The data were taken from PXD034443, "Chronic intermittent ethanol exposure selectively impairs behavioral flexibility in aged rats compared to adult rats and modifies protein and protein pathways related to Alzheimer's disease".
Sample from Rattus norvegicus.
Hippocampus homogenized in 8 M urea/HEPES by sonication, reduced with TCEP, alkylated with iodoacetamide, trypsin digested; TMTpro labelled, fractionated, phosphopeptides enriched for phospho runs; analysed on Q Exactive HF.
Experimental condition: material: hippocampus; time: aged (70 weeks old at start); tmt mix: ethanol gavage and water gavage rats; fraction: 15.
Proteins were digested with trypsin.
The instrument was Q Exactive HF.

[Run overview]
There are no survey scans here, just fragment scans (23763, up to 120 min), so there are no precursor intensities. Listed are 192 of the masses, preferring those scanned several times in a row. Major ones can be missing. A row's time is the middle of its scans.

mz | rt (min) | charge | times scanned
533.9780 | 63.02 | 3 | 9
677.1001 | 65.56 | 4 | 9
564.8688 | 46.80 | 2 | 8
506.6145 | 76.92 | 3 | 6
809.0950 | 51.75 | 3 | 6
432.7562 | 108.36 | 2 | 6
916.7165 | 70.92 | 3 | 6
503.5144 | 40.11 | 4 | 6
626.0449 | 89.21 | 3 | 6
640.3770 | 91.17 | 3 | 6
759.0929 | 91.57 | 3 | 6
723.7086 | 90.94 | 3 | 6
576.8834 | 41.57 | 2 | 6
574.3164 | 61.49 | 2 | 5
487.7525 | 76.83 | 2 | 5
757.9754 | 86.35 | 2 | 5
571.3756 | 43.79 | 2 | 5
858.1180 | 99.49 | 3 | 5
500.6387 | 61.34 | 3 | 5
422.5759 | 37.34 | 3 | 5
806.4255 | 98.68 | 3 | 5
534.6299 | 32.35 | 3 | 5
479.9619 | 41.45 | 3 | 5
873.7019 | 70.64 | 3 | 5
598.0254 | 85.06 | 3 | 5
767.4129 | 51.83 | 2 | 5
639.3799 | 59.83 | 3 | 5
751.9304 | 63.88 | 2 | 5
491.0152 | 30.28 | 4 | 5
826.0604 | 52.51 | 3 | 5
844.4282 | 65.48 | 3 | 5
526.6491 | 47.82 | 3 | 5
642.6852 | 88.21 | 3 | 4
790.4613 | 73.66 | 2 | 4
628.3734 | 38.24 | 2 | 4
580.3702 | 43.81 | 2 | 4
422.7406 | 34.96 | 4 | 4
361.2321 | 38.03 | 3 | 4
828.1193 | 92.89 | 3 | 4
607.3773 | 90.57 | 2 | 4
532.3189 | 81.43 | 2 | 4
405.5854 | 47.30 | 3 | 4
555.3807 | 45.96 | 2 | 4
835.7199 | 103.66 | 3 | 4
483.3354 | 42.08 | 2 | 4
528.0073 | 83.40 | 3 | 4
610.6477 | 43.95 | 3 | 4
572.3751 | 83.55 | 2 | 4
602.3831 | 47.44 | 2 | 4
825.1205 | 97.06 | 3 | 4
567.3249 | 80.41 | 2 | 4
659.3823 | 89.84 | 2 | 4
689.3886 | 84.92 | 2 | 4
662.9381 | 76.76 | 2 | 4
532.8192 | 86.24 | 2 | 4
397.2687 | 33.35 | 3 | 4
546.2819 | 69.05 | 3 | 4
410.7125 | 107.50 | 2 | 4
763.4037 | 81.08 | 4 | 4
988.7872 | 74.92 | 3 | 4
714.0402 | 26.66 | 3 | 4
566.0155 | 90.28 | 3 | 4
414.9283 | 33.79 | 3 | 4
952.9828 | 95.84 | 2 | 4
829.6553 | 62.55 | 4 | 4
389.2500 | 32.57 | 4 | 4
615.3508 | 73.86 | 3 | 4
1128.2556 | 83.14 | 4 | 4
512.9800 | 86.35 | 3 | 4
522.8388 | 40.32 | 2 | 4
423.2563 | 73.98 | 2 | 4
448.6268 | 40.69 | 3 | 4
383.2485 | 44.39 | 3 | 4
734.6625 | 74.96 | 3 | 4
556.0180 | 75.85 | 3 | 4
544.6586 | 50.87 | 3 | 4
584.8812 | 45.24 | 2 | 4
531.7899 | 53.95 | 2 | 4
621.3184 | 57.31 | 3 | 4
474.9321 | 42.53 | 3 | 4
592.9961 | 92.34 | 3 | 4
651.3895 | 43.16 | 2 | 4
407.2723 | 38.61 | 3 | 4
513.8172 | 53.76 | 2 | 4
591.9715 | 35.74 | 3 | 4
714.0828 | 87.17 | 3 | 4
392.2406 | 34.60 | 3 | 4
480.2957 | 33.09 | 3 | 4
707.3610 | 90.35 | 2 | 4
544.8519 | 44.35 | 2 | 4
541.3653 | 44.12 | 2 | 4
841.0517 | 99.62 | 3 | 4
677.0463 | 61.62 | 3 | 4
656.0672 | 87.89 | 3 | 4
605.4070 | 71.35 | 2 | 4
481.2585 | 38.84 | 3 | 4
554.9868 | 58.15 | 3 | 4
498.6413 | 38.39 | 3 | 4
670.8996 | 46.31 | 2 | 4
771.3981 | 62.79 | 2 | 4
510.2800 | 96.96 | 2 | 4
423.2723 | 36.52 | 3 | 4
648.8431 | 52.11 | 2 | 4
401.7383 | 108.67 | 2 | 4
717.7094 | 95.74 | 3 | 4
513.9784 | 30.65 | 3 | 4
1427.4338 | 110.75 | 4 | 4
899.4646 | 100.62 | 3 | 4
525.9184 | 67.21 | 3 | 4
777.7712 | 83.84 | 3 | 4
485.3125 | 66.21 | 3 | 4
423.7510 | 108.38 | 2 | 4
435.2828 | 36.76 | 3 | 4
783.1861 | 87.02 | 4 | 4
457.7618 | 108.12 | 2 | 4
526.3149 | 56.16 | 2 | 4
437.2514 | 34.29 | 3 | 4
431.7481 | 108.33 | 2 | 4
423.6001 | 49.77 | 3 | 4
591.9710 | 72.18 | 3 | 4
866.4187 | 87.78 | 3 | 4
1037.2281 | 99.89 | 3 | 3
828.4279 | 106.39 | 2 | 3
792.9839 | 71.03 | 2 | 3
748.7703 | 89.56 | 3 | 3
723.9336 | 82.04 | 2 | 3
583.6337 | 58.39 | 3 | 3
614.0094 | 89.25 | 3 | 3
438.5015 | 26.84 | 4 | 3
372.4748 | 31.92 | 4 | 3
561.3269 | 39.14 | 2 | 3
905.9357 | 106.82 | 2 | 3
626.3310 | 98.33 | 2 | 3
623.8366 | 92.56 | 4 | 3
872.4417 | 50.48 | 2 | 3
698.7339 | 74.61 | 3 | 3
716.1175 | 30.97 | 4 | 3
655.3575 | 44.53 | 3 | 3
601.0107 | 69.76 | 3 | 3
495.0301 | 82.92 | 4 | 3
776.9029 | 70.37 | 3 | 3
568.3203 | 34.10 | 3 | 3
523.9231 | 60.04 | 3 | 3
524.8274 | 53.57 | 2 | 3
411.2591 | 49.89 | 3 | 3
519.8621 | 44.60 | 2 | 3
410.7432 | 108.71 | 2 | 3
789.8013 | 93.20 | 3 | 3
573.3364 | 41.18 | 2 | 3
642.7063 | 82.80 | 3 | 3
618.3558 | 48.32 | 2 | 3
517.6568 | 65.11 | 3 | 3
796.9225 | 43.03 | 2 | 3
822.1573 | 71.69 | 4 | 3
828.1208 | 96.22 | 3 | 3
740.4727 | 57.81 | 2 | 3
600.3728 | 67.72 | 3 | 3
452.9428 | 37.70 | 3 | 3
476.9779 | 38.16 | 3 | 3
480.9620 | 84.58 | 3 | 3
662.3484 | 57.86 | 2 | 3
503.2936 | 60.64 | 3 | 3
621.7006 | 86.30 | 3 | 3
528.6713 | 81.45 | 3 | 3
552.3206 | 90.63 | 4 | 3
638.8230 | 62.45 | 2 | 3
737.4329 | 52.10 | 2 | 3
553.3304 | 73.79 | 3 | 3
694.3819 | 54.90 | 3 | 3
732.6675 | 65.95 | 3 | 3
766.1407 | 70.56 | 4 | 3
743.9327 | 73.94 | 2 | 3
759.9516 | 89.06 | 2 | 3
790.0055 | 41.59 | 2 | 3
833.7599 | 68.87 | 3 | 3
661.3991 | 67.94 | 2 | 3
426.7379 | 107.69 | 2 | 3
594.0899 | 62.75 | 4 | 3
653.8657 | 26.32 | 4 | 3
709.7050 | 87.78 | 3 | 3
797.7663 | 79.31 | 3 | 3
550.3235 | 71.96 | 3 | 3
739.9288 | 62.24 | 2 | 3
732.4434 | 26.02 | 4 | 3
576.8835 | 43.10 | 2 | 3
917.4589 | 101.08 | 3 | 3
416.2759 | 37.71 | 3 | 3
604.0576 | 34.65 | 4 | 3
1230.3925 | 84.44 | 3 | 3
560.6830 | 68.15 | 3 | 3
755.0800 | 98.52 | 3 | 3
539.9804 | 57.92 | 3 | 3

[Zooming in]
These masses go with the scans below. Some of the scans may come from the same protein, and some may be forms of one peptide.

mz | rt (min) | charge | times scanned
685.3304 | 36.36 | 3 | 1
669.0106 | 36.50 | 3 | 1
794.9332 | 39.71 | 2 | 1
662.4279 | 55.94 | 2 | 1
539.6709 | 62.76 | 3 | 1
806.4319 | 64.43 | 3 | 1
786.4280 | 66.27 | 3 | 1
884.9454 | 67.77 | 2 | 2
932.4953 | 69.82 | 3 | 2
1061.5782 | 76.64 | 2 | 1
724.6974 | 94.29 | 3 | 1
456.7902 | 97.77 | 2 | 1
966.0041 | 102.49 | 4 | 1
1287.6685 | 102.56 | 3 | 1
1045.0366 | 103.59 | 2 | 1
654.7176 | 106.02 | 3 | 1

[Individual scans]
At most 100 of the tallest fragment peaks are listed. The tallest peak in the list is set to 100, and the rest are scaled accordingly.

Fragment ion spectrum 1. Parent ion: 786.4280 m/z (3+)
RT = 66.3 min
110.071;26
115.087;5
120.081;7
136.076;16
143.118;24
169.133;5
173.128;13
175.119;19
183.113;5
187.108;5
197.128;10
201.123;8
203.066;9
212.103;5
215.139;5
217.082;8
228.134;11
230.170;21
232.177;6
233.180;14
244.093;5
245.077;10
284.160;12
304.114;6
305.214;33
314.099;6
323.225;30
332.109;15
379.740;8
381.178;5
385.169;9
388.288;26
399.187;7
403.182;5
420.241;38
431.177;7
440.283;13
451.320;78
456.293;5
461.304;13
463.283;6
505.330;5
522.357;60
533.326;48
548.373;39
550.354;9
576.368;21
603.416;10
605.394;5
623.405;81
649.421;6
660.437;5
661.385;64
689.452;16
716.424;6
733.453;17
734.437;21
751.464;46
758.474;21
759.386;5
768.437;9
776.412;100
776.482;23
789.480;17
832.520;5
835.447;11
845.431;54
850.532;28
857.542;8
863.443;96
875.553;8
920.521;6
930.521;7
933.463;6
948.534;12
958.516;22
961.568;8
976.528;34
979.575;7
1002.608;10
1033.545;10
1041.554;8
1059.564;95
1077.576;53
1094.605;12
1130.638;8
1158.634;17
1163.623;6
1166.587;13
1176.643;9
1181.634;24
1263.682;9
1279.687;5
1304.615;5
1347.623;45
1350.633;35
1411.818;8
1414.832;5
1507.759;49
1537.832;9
Interpretation: [+304.2071]-DIQDSLTVSN[+0.9840]EVQTAK[+304.2071] (confident)
Protein: F-actin-capping protein subunit alpha-2 (Capza2, Q3T1K5)
Identified fragments: b4+ at 776.412; b5+ at 863.443; b7-H2O+ at 1059.564; y3+ at 623.405; y1+ at 451.320; b3+ at 661.385; y2+ at 522.357; b5-H2O+ at 845.431; b7+ at 1077.576; b2+ at 533.326; y4+ at 751.464; b1+ at 420.241; b6+ at 976.528; tag ion at 305.214; y5+ at 850.532; y8+ at 1181.634; b6-H2O+ at 958.516; y4-NH3+ at 734.437; b8-H2O+ at 1158.634; y4-H2O+ at 733.453; internal SN[+0.9840]E at 332.109; internal SL-CO at 173.128; y7+ at 1094.605; a6+ at 948.534; a5+ at 835.447; internal VQ at 228.134; internal N[+0.9840]E at 245.077; internal LT-H2O at 197.128; internal DS at 203.066; b9+ at 1263.682; b8+ at 1176.643; internal N[+0.9840]E-CO at 217.082; internal SL at 201.123; y6-H2O+ at 961.568; y6+ at 979.575; internal VSN[+0.9840]E at 431.177; y8-H2O+ at 1163.623; internal SN[+0.9840]E-H2O at 314.099; internal TVSN[+0.9840] at 403.182; y3-H2O+ at 605.394; internal VS at 187.108; b4-NH3+ at 759.386; internal QD at 244.093; a2+ at 505.330; internal LT at 215.139; y5-H2O+ at 832.520; internal SL-H2O at 183.113

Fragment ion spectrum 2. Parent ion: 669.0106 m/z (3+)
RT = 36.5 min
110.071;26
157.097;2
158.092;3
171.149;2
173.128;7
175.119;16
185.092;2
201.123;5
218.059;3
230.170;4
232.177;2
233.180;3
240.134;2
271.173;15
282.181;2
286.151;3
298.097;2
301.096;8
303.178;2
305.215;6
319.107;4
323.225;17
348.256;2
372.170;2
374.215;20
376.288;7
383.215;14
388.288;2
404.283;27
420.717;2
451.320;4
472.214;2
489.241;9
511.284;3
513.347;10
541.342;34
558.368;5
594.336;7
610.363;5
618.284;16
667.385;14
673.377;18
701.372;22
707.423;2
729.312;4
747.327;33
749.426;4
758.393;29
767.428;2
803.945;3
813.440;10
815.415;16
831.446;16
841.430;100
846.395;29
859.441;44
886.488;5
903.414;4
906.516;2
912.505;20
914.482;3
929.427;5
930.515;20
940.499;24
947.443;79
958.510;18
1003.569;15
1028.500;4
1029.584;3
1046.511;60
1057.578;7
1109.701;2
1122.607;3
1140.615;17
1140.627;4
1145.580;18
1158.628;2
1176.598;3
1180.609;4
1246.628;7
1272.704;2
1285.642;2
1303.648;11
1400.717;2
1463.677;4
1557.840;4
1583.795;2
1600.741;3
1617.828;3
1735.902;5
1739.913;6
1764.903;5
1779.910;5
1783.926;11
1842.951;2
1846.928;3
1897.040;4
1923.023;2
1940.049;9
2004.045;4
Interpretation: [+304.2071]-VHC[+57.0215]GTVVTVEEDAQR isolated at M+1 (confident)
Protein: G-protein coupled receptor 161 (Gpr161, F1M5Q2)
Identified fragments: b5-H2O+ at 841.430; y8+ at 947.443; y9+ at 1046.511; b5+ at 859.441; b2+ at 541.342; y6+ at 747.327; b4+ at 758.393; y7+ at 846.395; b1+ at 404.283; imm. H at 110.071; b6-H2O+ at 940.499; b3+ at 701.372; y3+ at 374.215; a6+ at 930.515; a3+ at 673.377; y10+ at 1145.580; b6+ at 958.510; b8-H2O+ at 1140.615; y1+ at 175.119; a5+ at 831.446; y5+ at 618.284; b2++ at 271.173; y12+ at 1303.648; a2+ at 513.347; y4+ at 489.241; internal C[+57.0215]GT-H2O at 301.096; internal TV-CO at 173.128; b7+ at 1057.578; a1+ at 376.288; y11+ at 1246.628; tag ion at 305.215; internal TV at 201.123; y8-H2O+ at 929.427; internal C[+57.0215]GT at 319.107; y9-H2O+ at 1028.500; y6-H2O+ at 729.312; y13+ at 1463.677; y2-NH3+ at 286.151; internal C[+57.0215]G at 218.059; y1-NH3+ at 158.092; a7+ at 1029.584; y14+ at 1600.741; b8+ at 1158.628; internal HC[+57.0215] at 298.097; y12-H2O+ at 1285.642; y2+ at 303.178; y4-NH3+ at 472.214

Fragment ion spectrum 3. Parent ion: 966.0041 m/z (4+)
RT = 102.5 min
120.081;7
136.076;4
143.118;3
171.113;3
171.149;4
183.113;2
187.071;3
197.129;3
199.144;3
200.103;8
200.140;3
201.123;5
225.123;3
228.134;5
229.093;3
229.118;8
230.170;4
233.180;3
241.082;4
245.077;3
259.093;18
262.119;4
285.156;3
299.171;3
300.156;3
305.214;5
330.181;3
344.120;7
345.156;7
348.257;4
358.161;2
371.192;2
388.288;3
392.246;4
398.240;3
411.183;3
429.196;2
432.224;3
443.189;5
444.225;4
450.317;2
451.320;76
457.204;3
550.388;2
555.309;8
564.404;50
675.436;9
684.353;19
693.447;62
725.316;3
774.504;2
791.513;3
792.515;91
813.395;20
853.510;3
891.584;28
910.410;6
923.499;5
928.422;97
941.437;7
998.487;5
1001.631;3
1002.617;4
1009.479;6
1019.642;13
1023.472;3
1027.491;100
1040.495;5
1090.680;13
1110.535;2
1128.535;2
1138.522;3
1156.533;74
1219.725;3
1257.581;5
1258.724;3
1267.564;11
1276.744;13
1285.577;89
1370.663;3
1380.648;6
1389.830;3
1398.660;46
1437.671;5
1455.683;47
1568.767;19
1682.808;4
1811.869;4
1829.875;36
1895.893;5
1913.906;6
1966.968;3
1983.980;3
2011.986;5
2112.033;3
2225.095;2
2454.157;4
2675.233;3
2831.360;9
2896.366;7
Interpretation: [+304.2071]-SYEEDVEELGLNFTVVNNDLGEAQVVELK[+304.2071] (confident)
Protein: Ubiquitin-protein ligase E3C (Ube3c, D3ZHB7)
Identified fragments: b6+ at 1027.491; b5+ at 928.422; y4+ at 792.515; b8+ at 1285.577; y1+ at 451.320; b7+ at 1156.533; y3+ at 693.447; y2+ at 564.404; b10+ at 1455.683; b9+ at 1398.660; b13+ at 1829.875; y5+ at 891.584; b4+ at 813.395; b11+ at 1568.767; b3+ at 684.353; internal EE at 259.093; y7+ at 1090.680; y6+ at 1019.642; y9+ at 1276.744; b8-H2O+ at 1267.564; y3-H2O+ at 675.436; internal VE at 229.118; b2+ at 555.309; internal AQ at 200.103; imm. F at 120.081; internal NND at 344.120; b6-H2O+ at 1009.479; b9-H2O+ at 1380.648; b5-H2O+ at 910.410; b14-NH3+ at 1913.906; a8+ at 1257.581; b10-H2O+ at 1437.671; internal LN at 228.134; internal TV at 201.123; b15-H2O+ at 2011.986; internal VNND at 443.189; tag ion at 305.214; b12+ at 1682.808; internal NF at 262.119; b1+ at 392.246; b13-H2O+ at 1811.869; internal EE-H2O at 241.082; b19-H2O+ at 2454.157; internal VV-CO at 171.149; imm. Y at 136.076; y6-NH3+ at 1002.617; internal ED at 245.077; b7-H2O+ at 1138.522; y10+ at 1389.830; internal ELG at 300.156; internal GE at 187.071; internal LGLN at 398.240; internal NNDL at 457.204; internal NN at 229.093; y8+ at 1219.725; internal GLN at 285.156; internal LG at 171.113; internal GLNF at 432.224; a9+ at 1370.663; internal AQV at 299.171; internal VV at 199.144; b16-NH3+ at 2112.033; internal LG-CO at 143.118; y6-H2O+ at 1001.631; internal LN-CO at 200.140; y9-H2O+ at 1258.724; internal VEE at 358.161; internal TV-H2O at 183.113; internal EELG at 429.196; a7+ at 1128.535; y4-H2O+ at 774.504; internal LGEA at 371.192; b17-H2O+ at 2225.095

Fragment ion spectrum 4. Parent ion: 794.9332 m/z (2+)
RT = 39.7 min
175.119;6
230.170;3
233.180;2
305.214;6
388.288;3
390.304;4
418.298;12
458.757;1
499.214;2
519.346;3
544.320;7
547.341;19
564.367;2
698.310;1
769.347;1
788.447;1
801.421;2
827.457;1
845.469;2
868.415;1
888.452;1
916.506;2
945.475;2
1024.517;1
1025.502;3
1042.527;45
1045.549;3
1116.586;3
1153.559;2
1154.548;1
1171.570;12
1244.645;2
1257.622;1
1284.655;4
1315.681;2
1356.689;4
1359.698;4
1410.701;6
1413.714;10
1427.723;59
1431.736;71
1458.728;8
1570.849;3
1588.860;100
Interpretation: [+304.2071]-LEPGSGAEAQAVR (confident)
Protein: Filamin-C (Flnc, D3ZHA0)
Identified fragments: p+ at 1588.860; y11+ at 1042.527; b2+ at 547.341; y12+ at 1171.570; b1+ at 418.298; y5+ at 544.320; tag ion at 305.214; y1+ at 175.119; a1+ at 390.304; b8+ at 1045.549; y11-NH3+ at 1025.502; a2+ at 519.346; b9+ at 1116.586; y8+ at 801.421; y12-H2O+ at 1153.559; b11+ at 1315.681; y10+ at 945.475; b7+ at 916.506; b10+ at 1244.645; b6+ at 845.469; internal PGSGAE at 499.214; y9+ at 888.452; b6-H2O+ at 827.457; b5+ at 788.447; y11-H2O+ at 1024.517; y12-NH3+ at 1154.548

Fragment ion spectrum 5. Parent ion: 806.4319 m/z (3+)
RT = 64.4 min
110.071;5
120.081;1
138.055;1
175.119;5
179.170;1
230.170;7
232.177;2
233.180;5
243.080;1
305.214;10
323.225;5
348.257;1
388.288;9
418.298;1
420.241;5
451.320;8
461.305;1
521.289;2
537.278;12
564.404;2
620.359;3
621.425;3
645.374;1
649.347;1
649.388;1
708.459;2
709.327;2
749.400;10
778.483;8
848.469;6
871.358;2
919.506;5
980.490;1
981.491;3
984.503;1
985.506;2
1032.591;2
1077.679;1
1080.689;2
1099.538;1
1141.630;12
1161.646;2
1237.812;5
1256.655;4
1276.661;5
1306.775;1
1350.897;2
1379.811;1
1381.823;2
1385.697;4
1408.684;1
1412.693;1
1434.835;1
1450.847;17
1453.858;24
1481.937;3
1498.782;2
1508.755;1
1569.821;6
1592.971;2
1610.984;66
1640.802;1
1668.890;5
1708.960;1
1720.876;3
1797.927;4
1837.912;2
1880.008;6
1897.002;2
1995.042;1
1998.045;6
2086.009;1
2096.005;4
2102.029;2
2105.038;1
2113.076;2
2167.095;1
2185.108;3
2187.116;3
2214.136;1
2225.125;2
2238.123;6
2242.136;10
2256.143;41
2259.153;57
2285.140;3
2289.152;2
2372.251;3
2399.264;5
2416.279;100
Interpretation: [+304.2071]-DTVEVALEDK[+304.2071]GDNTFR (confident)
Protein: Filamin-C (Flnc, D3ZHA0)
Identified fragments: y4+ at 537.278; y7+ at 1141.630; tag ion at 305.214; b4+ at 749.400; y11+ at 1569.821; y15+ at 1998.045; b5+ at 848.469; y1+ at 175.119; y12+ at 1668.890; b1+ at 420.241; b6+ at 919.506; b9+ at 1276.661; y8+ at 1256.655; y9+ at 1385.697; y13+ at 1797.927; b3+ at 620.359; b2+ at 521.289; y6+ at 709.327; y10+ at 1498.782; y14+ at 1897.002; b7+ at 1032.591; b10+ at 1708.960; imm. F at 120.081; b13+ at 1995.042

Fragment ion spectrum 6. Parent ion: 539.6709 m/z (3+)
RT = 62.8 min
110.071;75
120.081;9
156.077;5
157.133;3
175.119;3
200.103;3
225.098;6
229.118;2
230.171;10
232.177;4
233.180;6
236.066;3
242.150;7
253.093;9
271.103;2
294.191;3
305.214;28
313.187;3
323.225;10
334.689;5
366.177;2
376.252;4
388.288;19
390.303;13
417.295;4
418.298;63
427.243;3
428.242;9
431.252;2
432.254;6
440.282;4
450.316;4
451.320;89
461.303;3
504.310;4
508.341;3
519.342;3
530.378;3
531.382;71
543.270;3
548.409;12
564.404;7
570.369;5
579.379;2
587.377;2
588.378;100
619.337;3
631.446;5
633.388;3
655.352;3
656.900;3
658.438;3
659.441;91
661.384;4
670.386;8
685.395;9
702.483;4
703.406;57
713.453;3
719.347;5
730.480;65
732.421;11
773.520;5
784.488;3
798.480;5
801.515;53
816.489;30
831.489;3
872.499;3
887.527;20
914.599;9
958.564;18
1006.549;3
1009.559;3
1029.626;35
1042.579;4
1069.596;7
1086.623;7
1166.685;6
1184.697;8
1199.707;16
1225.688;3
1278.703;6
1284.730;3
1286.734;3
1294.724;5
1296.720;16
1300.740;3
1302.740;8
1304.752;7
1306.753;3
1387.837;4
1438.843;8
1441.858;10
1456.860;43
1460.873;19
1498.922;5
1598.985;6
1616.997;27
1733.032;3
Interpretation: [+304.2071]-ILQAALDHK[+304.2071] (confident)
Protein: Methionine synthase (Mtr, Q9Z2Q4)
Identified fragments: y2+ at 588.378; b3+ at 659.441; y1+ at 451.320; imm. H at 110.071; b2+ at 531.382; b4+ at 730.480; b1+ at 418.298; y3+ at 703.406; b5+ at 801.515; b7+ at 1029.626; y4+ at 816.489; tag ion at 305.214; p+ at 1616.997; y5+ at 887.527; y6+ at 958.564; y8+ at 1199.707; a1+ at 390.303; b6+ at 914.599; y3-H2O+ at 685.395; internal DH at 253.093; internal LQ at 242.150; y7-NH3+ at 1069.596; y7+ at 1086.623; b8+ at 1166.685; internal DH-CO at 225.098; y2-H2O+ at 570.369; y4-H2O+ at 798.480; a3+ at 631.446; a5+ at 773.520; a4+ at 702.483; b5-NH3+ at 784.488; b4-NH3+ at 713.453; internal LQA at 313.187; internal QA at 200.103; internal LD at 229.118; internal LDH at 366.177

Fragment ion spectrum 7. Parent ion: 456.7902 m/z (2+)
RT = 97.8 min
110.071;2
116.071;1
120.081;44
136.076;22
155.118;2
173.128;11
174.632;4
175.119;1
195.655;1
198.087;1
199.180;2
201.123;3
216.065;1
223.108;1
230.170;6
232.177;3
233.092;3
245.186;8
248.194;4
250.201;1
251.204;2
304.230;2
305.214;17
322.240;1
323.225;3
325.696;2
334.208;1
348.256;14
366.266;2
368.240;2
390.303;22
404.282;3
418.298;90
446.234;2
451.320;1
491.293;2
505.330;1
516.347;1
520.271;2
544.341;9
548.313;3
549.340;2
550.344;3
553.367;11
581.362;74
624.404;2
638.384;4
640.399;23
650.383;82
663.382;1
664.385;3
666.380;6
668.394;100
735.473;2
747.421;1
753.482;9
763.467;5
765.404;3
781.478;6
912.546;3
Interpretation: unidentified

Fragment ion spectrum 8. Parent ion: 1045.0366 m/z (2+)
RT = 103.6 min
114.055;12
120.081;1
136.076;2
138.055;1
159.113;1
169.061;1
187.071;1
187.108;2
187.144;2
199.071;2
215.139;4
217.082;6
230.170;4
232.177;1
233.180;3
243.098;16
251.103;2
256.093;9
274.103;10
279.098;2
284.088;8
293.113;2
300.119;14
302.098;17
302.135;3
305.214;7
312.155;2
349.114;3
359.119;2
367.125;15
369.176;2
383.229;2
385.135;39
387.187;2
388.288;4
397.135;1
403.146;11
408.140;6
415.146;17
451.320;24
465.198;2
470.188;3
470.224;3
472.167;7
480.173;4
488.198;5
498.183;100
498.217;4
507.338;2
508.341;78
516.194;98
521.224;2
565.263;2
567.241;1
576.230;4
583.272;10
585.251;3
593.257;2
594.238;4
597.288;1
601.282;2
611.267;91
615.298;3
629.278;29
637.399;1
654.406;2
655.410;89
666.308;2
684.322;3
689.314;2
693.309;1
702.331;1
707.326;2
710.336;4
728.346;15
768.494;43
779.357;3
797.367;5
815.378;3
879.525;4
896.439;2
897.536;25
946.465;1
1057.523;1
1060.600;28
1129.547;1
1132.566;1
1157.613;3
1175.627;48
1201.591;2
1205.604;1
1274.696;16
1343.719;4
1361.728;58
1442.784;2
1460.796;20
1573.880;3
Interpretation: [+42.0106]-AEGDTLVSVDYEIFGK[+304.2071] (confident)
Protein: acylphosphatase (Acyp1, A0A0G2K899)
Identified fragments: b5-H2O+ at 498.183; b5+ at 516.194; b6-H2O+ at 611.267; y3+ at 655.410; y2+ at 508.341; y9+ at 1361.728; y7+ at 1175.627; y4+ at 768.494; b6+ at 629.278; y6+ at 1060.600; y5+ at 897.536; y1+ at 451.320; y10+ at 1460.796; internal EGD at 302.098; b4+ at 415.146; y8+ at 1274.696; b2+ at 243.098; b7+ at 728.346; b3+ at 300.119; b1+ at 114.055; internal EGDT at 403.146; internal GDT at 274.103; internal GDT-H2O at 256.093; internal EGD-H2O at 284.088; tag ion at 305.214; internal DYE at 408.140; internal DT at 217.082; a5+ at 488.198; b8-H2O+ at 797.367; y5-H2O+ at 879.525; y9-H2O+ at 1343.719; internal TL at 215.139; b7-H2O+ at 710.336; internal SVD at 302.135; y7-H2O+ at 1157.613; b8+ at 815.378; y11+ at 1573.880; internal TL-CO at 187.144; internal DY at 279.098; internal YE at 293.113; internal DY-CO at 251.103; internal DYEI at 521.224; b9-H2O+ at 896.439; a6+ at 601.282; y10-H2O+ at 1442.784; internal VS at 187.108; imm. Y at 136.076; internal DT-H2O at 199.071; internal GDTL at 387.187; internal SVDY at 465.198; b4-H2O+ at 397.135; internal EG-H2O at 169.061; y3-H2O+ at 637.399; internal EG at 187.071; internal VS-CO at 159.113; imm. F at 120.081

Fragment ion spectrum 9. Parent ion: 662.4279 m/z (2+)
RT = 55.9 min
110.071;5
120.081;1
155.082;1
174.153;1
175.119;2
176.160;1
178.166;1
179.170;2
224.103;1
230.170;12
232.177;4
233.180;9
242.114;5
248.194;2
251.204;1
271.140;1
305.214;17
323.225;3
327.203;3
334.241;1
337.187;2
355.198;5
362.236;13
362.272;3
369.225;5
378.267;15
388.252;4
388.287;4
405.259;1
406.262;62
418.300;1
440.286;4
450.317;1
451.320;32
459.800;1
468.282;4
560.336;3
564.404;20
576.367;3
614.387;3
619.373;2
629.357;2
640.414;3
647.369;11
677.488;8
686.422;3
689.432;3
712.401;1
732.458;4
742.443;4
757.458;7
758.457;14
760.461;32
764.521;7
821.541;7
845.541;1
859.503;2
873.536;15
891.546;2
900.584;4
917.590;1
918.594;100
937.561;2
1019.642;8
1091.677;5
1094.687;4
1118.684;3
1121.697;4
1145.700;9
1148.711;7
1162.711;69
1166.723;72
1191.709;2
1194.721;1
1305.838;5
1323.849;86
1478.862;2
Interpretation: [+304.2071]-TPGSLLK[+304.2071] (confident)
Protein: APC membrane recruitment protein 2 (Amer2, A0A0G2JWK6)
Identified fragments: y6+ at 918.594; p+ at 1323.849; b1+ at 406.262; y1+ at 451.320; y2+ at 564.404; tag ion at 305.214; a1+ at 378.267; b6+ at 873.536; b4+ at 647.369; y3+ at 677.488; y4+ at 764.521; y5+ at 821.541; internal PGSL at 355.198; internal PGS at 242.114; internal PGSLL at 468.282; b5-H2O+ at 742.443; y6-H2O+ at 900.584; b3+ at 560.336; a4+ at 619.373; b4-H2O+ at 629.357; internal PG at 155.082; a6+ at 845.541; y6++ at 459.800; internal PGS-H2O at 224.103

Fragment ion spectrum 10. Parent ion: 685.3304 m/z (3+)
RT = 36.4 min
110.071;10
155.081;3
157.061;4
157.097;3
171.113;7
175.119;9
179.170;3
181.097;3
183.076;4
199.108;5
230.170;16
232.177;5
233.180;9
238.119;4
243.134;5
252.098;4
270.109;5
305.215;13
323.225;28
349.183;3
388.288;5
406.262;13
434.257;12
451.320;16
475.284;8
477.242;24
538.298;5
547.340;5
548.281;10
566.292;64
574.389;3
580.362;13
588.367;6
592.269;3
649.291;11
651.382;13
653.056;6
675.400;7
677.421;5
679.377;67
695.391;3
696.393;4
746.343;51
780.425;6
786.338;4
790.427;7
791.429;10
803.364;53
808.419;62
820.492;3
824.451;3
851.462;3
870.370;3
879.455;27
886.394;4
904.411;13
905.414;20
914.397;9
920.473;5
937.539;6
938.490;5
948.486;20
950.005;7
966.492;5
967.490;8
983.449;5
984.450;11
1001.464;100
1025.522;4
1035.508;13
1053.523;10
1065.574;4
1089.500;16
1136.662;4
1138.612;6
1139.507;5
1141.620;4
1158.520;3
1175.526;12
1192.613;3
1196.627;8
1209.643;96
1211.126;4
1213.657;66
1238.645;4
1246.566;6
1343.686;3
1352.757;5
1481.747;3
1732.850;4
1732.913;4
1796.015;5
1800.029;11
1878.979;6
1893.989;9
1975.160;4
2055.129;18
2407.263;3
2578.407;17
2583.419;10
Interpretation: [+304.2071]-TC[+57.0215]LEASSPTGPGDQSSR (confident)
Protein: APC membrane recruitment protein 2 (Amer2, A0A0G2JWK6)
Identified fragments: y10+ at 1001.464; b3+ at 679.377; b2+ at 566.292; b4+ at 808.419; y8+ at 803.364; y7+ at 746.343; b5+ at 879.455; y4+ at 477.242; b6-H2O+ at 948.486; b1+ at 406.262; tag ion at 305.215; y9+ at 904.411; a3+ at 651.382; b7-H2O+ at 1035.508; y12+ at 1175.526; y6+ at 649.291; b7+ at 1053.523; b2-H2O+ at 548.281; y1+ at 175.119; internal PT-CO at 171.113; a4+ at 780.425; y13+ at 1246.566; a6+ at 938.490; internal LE at 243.134; a2+ at 538.298; y10-H2O+ at 983.449; internal PT at 199.108; b6+ at 966.492; internal PGD at 270.109; y8-NH3+ at 786.338; a7+ at 1025.522; y9-H2O+ at 886.394; y3+ at 349.183; a5+ at 851.462; y5+ at 592.269; internal PT-H2O at 181.097; internal GP at 155.081

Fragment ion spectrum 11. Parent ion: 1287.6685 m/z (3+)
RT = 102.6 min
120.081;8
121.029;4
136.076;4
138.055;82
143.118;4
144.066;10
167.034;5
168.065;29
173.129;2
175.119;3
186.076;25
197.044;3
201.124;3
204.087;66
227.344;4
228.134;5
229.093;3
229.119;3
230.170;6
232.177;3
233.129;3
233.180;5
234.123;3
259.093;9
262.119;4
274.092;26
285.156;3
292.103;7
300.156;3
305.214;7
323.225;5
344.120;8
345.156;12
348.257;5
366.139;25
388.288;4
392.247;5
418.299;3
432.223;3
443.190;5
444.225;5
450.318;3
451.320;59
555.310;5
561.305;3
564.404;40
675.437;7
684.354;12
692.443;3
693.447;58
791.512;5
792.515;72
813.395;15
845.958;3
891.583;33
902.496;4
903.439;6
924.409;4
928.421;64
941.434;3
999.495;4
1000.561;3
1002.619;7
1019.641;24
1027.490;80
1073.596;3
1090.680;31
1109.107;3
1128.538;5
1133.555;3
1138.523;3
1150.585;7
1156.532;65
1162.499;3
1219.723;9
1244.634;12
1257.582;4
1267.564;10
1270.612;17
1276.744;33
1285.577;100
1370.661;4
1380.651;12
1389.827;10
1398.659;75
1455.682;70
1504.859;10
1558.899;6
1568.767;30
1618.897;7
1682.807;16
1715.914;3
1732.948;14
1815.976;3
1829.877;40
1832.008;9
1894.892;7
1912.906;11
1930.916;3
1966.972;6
The same neutral mass as scan 3, in a different charge state and at about the same time. Shared peaks include scan 3's y3+, y4+, y5+, y6+, y7+, y8+, y9+ and y10+.
Interpretation: [+304.2071]-SYEEDVEELGLNFTVVNNDLGEAQVVELK[+304.2071] (confident)
Protein: Ubiquitin-protein ligase E3C (Ube3c, D3ZHB7)
Identified fragments: b8+ at 1285.577; b6+ at 1027.490; b9+ at 1398.659; y4+ at 792.515; b10+ at 1455.682; b7+ at 1156.532; b5+ at 928.421; y1+ at 451.320; y3+ at 693.447; y2+ at 564.404; b13+ at 1829.877; y9+ at 1276.744; y5+ at 891.583; y7+ at 1090.680; b11+ at 1568.767; y6+ at 1019.641; b12+ at 1682.807; b4+ at 813.395; y13+ at 1732.948; b3+ at 684.354; b9-H2O+ at 1380.651; b14-H2O+ at 1912.906; b8-H2O+ at 1267.564; y11+ at 1504.859; y10+ at 1389.827; y8+ at 1219.723; internal EE at 259.093; y14+ at 1832.008; internal NND at 344.120; imm. F at 120.081; y6-NH3+ at 1002.619; y12+ at 1618.897; tag ion at 305.214; y3-H2O+ at 675.437; b2+ at 555.310; internal LN at 228.134; b1+ at 392.247; a7+ at 1128.538; internal VNND at 443.190; internal NF at 262.119; a8+ at 1257.582; a6+ at 999.495; imm. Y at 136.076; a9+ at 1370.661; internal GLN at 285.156; internal TV at 201.124; internal VE at 229.119; b7-H2O+ at 1138.523; internal GLNF at 432.223; internal NN at 229.093; b14+ at 1930.916; y13-NH3+ at 1715.914; internal ELG at 300.156; internal NF-CO at 234.123; internal TV-CO at 173.129

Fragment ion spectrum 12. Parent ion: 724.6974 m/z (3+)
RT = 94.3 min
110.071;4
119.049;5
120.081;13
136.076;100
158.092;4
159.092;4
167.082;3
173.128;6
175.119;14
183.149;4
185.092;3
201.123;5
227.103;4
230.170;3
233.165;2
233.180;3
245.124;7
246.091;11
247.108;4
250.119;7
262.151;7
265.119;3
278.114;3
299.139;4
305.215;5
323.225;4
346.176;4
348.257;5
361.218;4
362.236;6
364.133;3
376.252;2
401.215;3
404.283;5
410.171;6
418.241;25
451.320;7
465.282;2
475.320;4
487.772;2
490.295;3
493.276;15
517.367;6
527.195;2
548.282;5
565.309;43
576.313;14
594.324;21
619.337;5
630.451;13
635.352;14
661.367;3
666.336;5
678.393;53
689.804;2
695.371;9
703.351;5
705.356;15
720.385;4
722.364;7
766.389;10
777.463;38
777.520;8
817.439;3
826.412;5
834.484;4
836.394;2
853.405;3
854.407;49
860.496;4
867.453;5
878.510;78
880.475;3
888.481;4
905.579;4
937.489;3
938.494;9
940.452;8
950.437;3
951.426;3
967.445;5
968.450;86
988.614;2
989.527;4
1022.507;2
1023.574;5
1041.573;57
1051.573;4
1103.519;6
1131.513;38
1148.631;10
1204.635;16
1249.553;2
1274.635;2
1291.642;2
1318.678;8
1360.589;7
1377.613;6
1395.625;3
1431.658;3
Interpretation: [+304.2071]-GMTEMNYYTVLFGVSR (confident)
Protein: Citrate synthase, mitochondrial (Cs, Q8VHF5)
Identified fragments: imm. Y at 136.076; b6+ at 968.450; y8+ at 878.510; y9+ at 1041.573; y6+ at 678.393; b5+ at 854.407; y5+ at 565.309; b7+ at 1131.513; y7+ at 777.463; y4+ at 418.241; b3+ at 594.324; y10+ at 1204.635; b2+ at 493.276; b4-H2O+ at 705.356; y1+ at 175.119; b3-H2O+ at 576.313; imm. F at 120.081; internal MN at 246.091; y11+ at 1318.678; a6+ at 940.452; y2+ at 262.151; y2-NH3+ at 245.124; internal NY-CO at 250.119; a7+ at 1103.519; b1+ at 362.236; b9-H2O+ at 1377.613; internal TV-CO at 173.128; tag ion at 305.215; a5+ at 826.412; internal TV at 201.123; y5-NH3+ at 548.282; internal YT-H2O at 247.108; y1-NH3+ at 158.092; y3+ at 361.218; y8-H2O+ at 860.496; internal YT at 265.119; b9+ at 1395.625; b6-NH3+ at 951.426; y4-NH3+ at 401.215; internal NY at 278.114; y6-NH3+ at 661.367; b6-H2O+ at 950.437; b5-H2O+ at 836.394; a2+ at 465.282

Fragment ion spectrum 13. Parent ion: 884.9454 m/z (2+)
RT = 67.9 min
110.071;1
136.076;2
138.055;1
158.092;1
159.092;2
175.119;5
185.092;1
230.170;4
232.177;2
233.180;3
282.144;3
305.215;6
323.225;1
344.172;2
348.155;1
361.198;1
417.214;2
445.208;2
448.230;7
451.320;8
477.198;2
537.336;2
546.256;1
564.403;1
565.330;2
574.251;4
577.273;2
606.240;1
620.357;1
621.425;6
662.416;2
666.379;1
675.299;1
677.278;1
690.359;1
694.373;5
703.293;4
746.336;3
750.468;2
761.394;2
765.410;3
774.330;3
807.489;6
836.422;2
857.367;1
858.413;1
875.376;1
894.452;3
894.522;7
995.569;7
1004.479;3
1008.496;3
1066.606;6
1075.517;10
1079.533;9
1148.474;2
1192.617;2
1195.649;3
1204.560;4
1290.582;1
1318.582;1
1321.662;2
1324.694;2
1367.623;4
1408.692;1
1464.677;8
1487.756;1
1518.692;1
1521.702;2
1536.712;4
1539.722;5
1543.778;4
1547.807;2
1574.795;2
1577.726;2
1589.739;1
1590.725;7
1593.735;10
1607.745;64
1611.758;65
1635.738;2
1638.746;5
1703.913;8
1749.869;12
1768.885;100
Interpretation: [+304.2071]-PYEAENAIESWR (confident)
Protein: F-actin-capping protein subunit alpha-2 (Capza2, Q3T1K5)
Identified fragments: p+ at 1768.885; y9+ at 1075.517; b7+ at 1079.533; y3+ at 448.230; tag ion at 305.215; b3+ at 694.373; y1+ at 175.119; y11+ at 1367.623; y10+ at 1204.560; b4+ at 765.410; b5+ at 894.452; y8+ at 1004.479; b6+ at 1008.496; b2+ at 565.330; y6+ at 761.394; b9+ at 1321.662; b8+ at 1192.617; imm. W at 159.092; imm. Y at 136.076; y4+ at 577.273; a2+ at 537.336; y2-NH3+ at 344.172; y5+ at 690.359; y2+ at 361.198; y7-NH3+ at 858.413; b10+ at 1408.692; y1-NH3+ at 158.092; a3+ at 666.379

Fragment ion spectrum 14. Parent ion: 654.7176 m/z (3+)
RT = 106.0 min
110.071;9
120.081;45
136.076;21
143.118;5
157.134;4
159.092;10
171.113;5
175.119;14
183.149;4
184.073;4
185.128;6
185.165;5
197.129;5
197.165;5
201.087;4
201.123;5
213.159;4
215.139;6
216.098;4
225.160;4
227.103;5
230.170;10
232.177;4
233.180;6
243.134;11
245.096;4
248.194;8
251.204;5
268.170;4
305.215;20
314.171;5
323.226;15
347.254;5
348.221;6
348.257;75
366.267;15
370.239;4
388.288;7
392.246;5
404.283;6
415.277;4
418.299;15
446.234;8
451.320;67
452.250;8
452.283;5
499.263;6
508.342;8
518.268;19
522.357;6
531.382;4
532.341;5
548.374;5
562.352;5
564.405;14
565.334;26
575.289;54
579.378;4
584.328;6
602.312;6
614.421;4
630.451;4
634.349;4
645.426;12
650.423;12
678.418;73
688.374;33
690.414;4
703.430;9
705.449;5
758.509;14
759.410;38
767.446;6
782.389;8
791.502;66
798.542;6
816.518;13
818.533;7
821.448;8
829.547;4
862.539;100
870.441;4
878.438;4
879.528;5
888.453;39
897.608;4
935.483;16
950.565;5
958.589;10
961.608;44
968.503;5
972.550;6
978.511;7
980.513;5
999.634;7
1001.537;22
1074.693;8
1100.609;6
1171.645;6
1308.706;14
Interpretation: [+304.2071]-M[+15.9949]LLIAVLEAIGGQASR (confident)
Protein: Importin-13 (Ipo13, Q9JM04)
Identified fragments: b5+ at 862.539; b3+ at 678.418; b4+ at 791.502; y6+ at 575.289; b6+ at 961.608; y9+ at 888.453; y8+ at 759.410; y7+ at 688.374; b2+ at 565.334; y10+ at 1001.537; tag ion at 305.215; y5+ at 518.268; y1+ at 175.119; a3+ at 650.423; internal LE at 243.134; b1+ at 452.250; b7+ at 1074.693; internal LE-CO at 215.139; y12+ at 1171.645; y11+ at 1100.609; b5-CH4SO+ at 798.542; internal IA at 185.128; internal AV-CO at 143.118; internal AV at 171.113; internal LEA at 314.171; internal VL-CO at 185.165; y13-NH3++ at 634.349; internal EA at 201.087; y9-H2O+ at 870.441; internal IA-CO at 157.134; b3-CH4SO+ at 614.421; b6-CH4SO+ at 897.608; internal VL at 213.159

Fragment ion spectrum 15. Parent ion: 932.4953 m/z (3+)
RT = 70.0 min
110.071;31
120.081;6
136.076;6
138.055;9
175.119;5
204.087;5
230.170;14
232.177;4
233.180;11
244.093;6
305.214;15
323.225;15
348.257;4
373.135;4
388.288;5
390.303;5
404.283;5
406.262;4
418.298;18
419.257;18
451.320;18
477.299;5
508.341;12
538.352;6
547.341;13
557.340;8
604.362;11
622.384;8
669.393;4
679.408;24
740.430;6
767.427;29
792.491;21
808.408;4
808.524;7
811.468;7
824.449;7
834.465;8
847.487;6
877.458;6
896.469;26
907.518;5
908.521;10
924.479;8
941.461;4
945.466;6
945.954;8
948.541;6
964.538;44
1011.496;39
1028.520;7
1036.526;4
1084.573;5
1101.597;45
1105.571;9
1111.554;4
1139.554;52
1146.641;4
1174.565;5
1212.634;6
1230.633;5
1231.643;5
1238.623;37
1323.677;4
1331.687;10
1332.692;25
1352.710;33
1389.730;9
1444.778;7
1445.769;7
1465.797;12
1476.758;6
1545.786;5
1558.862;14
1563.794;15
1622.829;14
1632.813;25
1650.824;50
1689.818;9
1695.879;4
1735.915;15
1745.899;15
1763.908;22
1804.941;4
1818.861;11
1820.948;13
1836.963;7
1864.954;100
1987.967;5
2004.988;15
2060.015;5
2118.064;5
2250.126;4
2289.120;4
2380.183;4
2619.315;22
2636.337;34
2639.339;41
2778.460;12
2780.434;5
Interpretation: [+304.2071]-IEGYEDQVLITEHGDLGNGK[+304.2071] (confident)
Protein: F-actin-capping protein subunit alpha-2 (Capza2, Q3T1K5)
Identified fragments: b7+ at 1139.554; y8+ at 1101.597; y7+ at 964.538; b6+ at 1011.496; b8+ at 1238.623; imm. H at 110.071; b4+ at 767.427; b5+ at 896.469; y4+ at 679.408; y5+ at 792.491; b1+ at 418.298; y1+ at 451.320; tag ion at 305.214; b2+ at 547.341; y2+ at 508.341; b3+ at 604.362; y10+ at 1331.687; y3+ at 622.384; y11+ at 1444.778; imm. Y at 136.076; y9-H2O+ at 1212.634; y9+ M+1 at 1231.643; y9+ at 1230.633; y6+ at 907.518; y8-NH3+ at 1084.573; a1+ at 390.303; a7+ at 1111.554; internal EDQ at 373.135

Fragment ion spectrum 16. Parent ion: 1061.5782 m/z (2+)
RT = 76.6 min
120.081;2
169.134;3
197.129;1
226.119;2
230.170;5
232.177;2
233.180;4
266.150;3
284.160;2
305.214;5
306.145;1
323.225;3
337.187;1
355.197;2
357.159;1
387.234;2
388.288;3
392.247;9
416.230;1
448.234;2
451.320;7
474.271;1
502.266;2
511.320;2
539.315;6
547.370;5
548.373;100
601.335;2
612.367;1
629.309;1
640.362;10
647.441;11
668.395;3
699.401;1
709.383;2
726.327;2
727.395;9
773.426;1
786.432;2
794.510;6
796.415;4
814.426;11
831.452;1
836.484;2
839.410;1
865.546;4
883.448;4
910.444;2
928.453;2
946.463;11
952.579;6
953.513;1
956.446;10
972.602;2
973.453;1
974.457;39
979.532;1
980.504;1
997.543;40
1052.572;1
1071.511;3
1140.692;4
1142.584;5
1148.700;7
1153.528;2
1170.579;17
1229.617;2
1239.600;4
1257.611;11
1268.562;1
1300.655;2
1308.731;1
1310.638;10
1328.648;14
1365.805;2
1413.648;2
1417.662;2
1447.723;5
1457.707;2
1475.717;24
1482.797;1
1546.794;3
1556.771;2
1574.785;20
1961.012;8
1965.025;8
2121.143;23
Interpretation: [+304.2071]-SFTSSC[+57.0215]PVSAFVPK[+304.2071] (confident)
Protein: Oxaloacetate tautomerase FAHD1, mitochondrial (Fahd1, Q6AYQ8)
Identified fragments: y2+ at 548.373; b6+ at 974.457; b11+ at 1475.717; b12+ at 1574.785; b8+ at 1170.579; b10+ at 1328.648; y3+ at 647.441; a6+ at 946.463; b9+ at 1257.611; b5+ at 814.426; b6-H2O+ at 956.446; b10-H2O+ at 1310.638; b3+ at 640.362; b4+ at 727.395; b1+ at 392.247; y8+ at 1148.700; y1+ at 451.320; y6+ at 952.579; b2+ at 539.315; y4+ at 794.510; tag ion at 305.214; a8+ at 1142.584; a11+ at 1447.723; y5+ at 865.546; b9-H2O+ at 1239.600; b5-H2O+ at 796.415; b7+ at 1071.511; internal PV-CO at 169.134; internal PVS-H2O at 266.150; a12+ at 1546.794; imm. F at 120.081; internal PVSAF at 502.266; internal PVSA at 355.197; a10+ at 1300.655; b11-H2O+ at 1457.707; internal PVS at 284.160; a5+ at 786.432; internal PVSAFV at 601.335; a2+ at 511.320; b4-H2O+ at 709.383; b12-H2O+ at 1556.771; a9+ at 1229.617; y9+ at 1308.731; a3+ at 612.367; a4+ at 699.401; internal C[+57.0215]PV at 357.159; p-H2O++ at 1052.572; internal SAF at 306.145; internal PV at 197.129; y11+ at 1482.797

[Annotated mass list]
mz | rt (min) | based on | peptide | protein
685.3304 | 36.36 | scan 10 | [+304.2071]-TC[+57.0215]LEASSPTGPGDQSSR | Amer2
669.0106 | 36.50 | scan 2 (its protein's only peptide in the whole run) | [+304.2071]-VHC[+57.0215]GTVVTVEEDAQR isolated at M+1 | Gpr161 (rests on one peptide)
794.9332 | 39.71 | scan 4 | [+304.2071]-LEPGSGAEAQAVR | Flnc
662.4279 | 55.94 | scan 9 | [+304.2071]-TPGSLLK[+304.2071] | Amer2
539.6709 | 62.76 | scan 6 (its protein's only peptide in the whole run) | [+304.2071]-ILQAALDHK[+304.2071] | Mtr (rests on one peptide)
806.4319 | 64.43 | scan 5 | [+304.2071]-DTVEVALEDK[+304.2071]GDNTFR | Flnc
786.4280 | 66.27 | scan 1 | [+304.2071]-DIQDSLTVSN[+0.9840]EVQTAK[+304.2071] | Capza2
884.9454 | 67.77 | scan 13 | [+304.2071]-PYEAENAIESWR | Capza2
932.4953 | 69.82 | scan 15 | [+304.2071]-IEGYEDQVLITEHGDLGNGK[+304.2071] | Capza2
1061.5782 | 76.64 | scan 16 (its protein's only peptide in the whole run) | [+304.2071]-SFTSSC[+57.0215]PVSAFVPK[+304.2071] | Fahd1 (rests on one peptide)
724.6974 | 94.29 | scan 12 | [+304.2071]-GMTEMNYYTVLFGVSR | Cs
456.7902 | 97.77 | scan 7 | unassigned | -
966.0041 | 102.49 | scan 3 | [+304.2071]-SYEEDVEELGLNFTVVNNDLGEAQVVELK[+304.2071] | Ube3c
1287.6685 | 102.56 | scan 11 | [+304.2071]-SYEEDVEELGLNFTVVNNDLGEAQVVELK[+304.2071] | Ube3c
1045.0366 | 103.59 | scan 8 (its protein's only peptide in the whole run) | [+42.0106]-AEGDTLVSVDYEIFGK[+304.2071] | Acyp1 (rests on one peptide)
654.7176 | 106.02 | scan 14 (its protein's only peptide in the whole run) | [+304.2071]-M[+15.9949]LLIAVLEAIGGQASR | Ipo13 (rests on one peptide)

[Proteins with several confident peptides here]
- Scans 1, 13 and 15: 3 peptides of F-actin-capping protein subunit alpha-2 (Capza2, Q3T1K5). These scans cover residues 67-86, 110-121 and 211-226 of its 286 residues.
- Scans 4 and 5: 2 peptides of Filamin-C (Flnc, D3ZHA0). These scans cover residues 423-438 and 1016-1028 of its 2726 residues.
- Scans 9 and 10: 2 peptides of APC membrane recruitment protein 2 (Amer2, A0A0G2JWK6). These scans cover residues 273-289 and 541-547 of its 614 residues.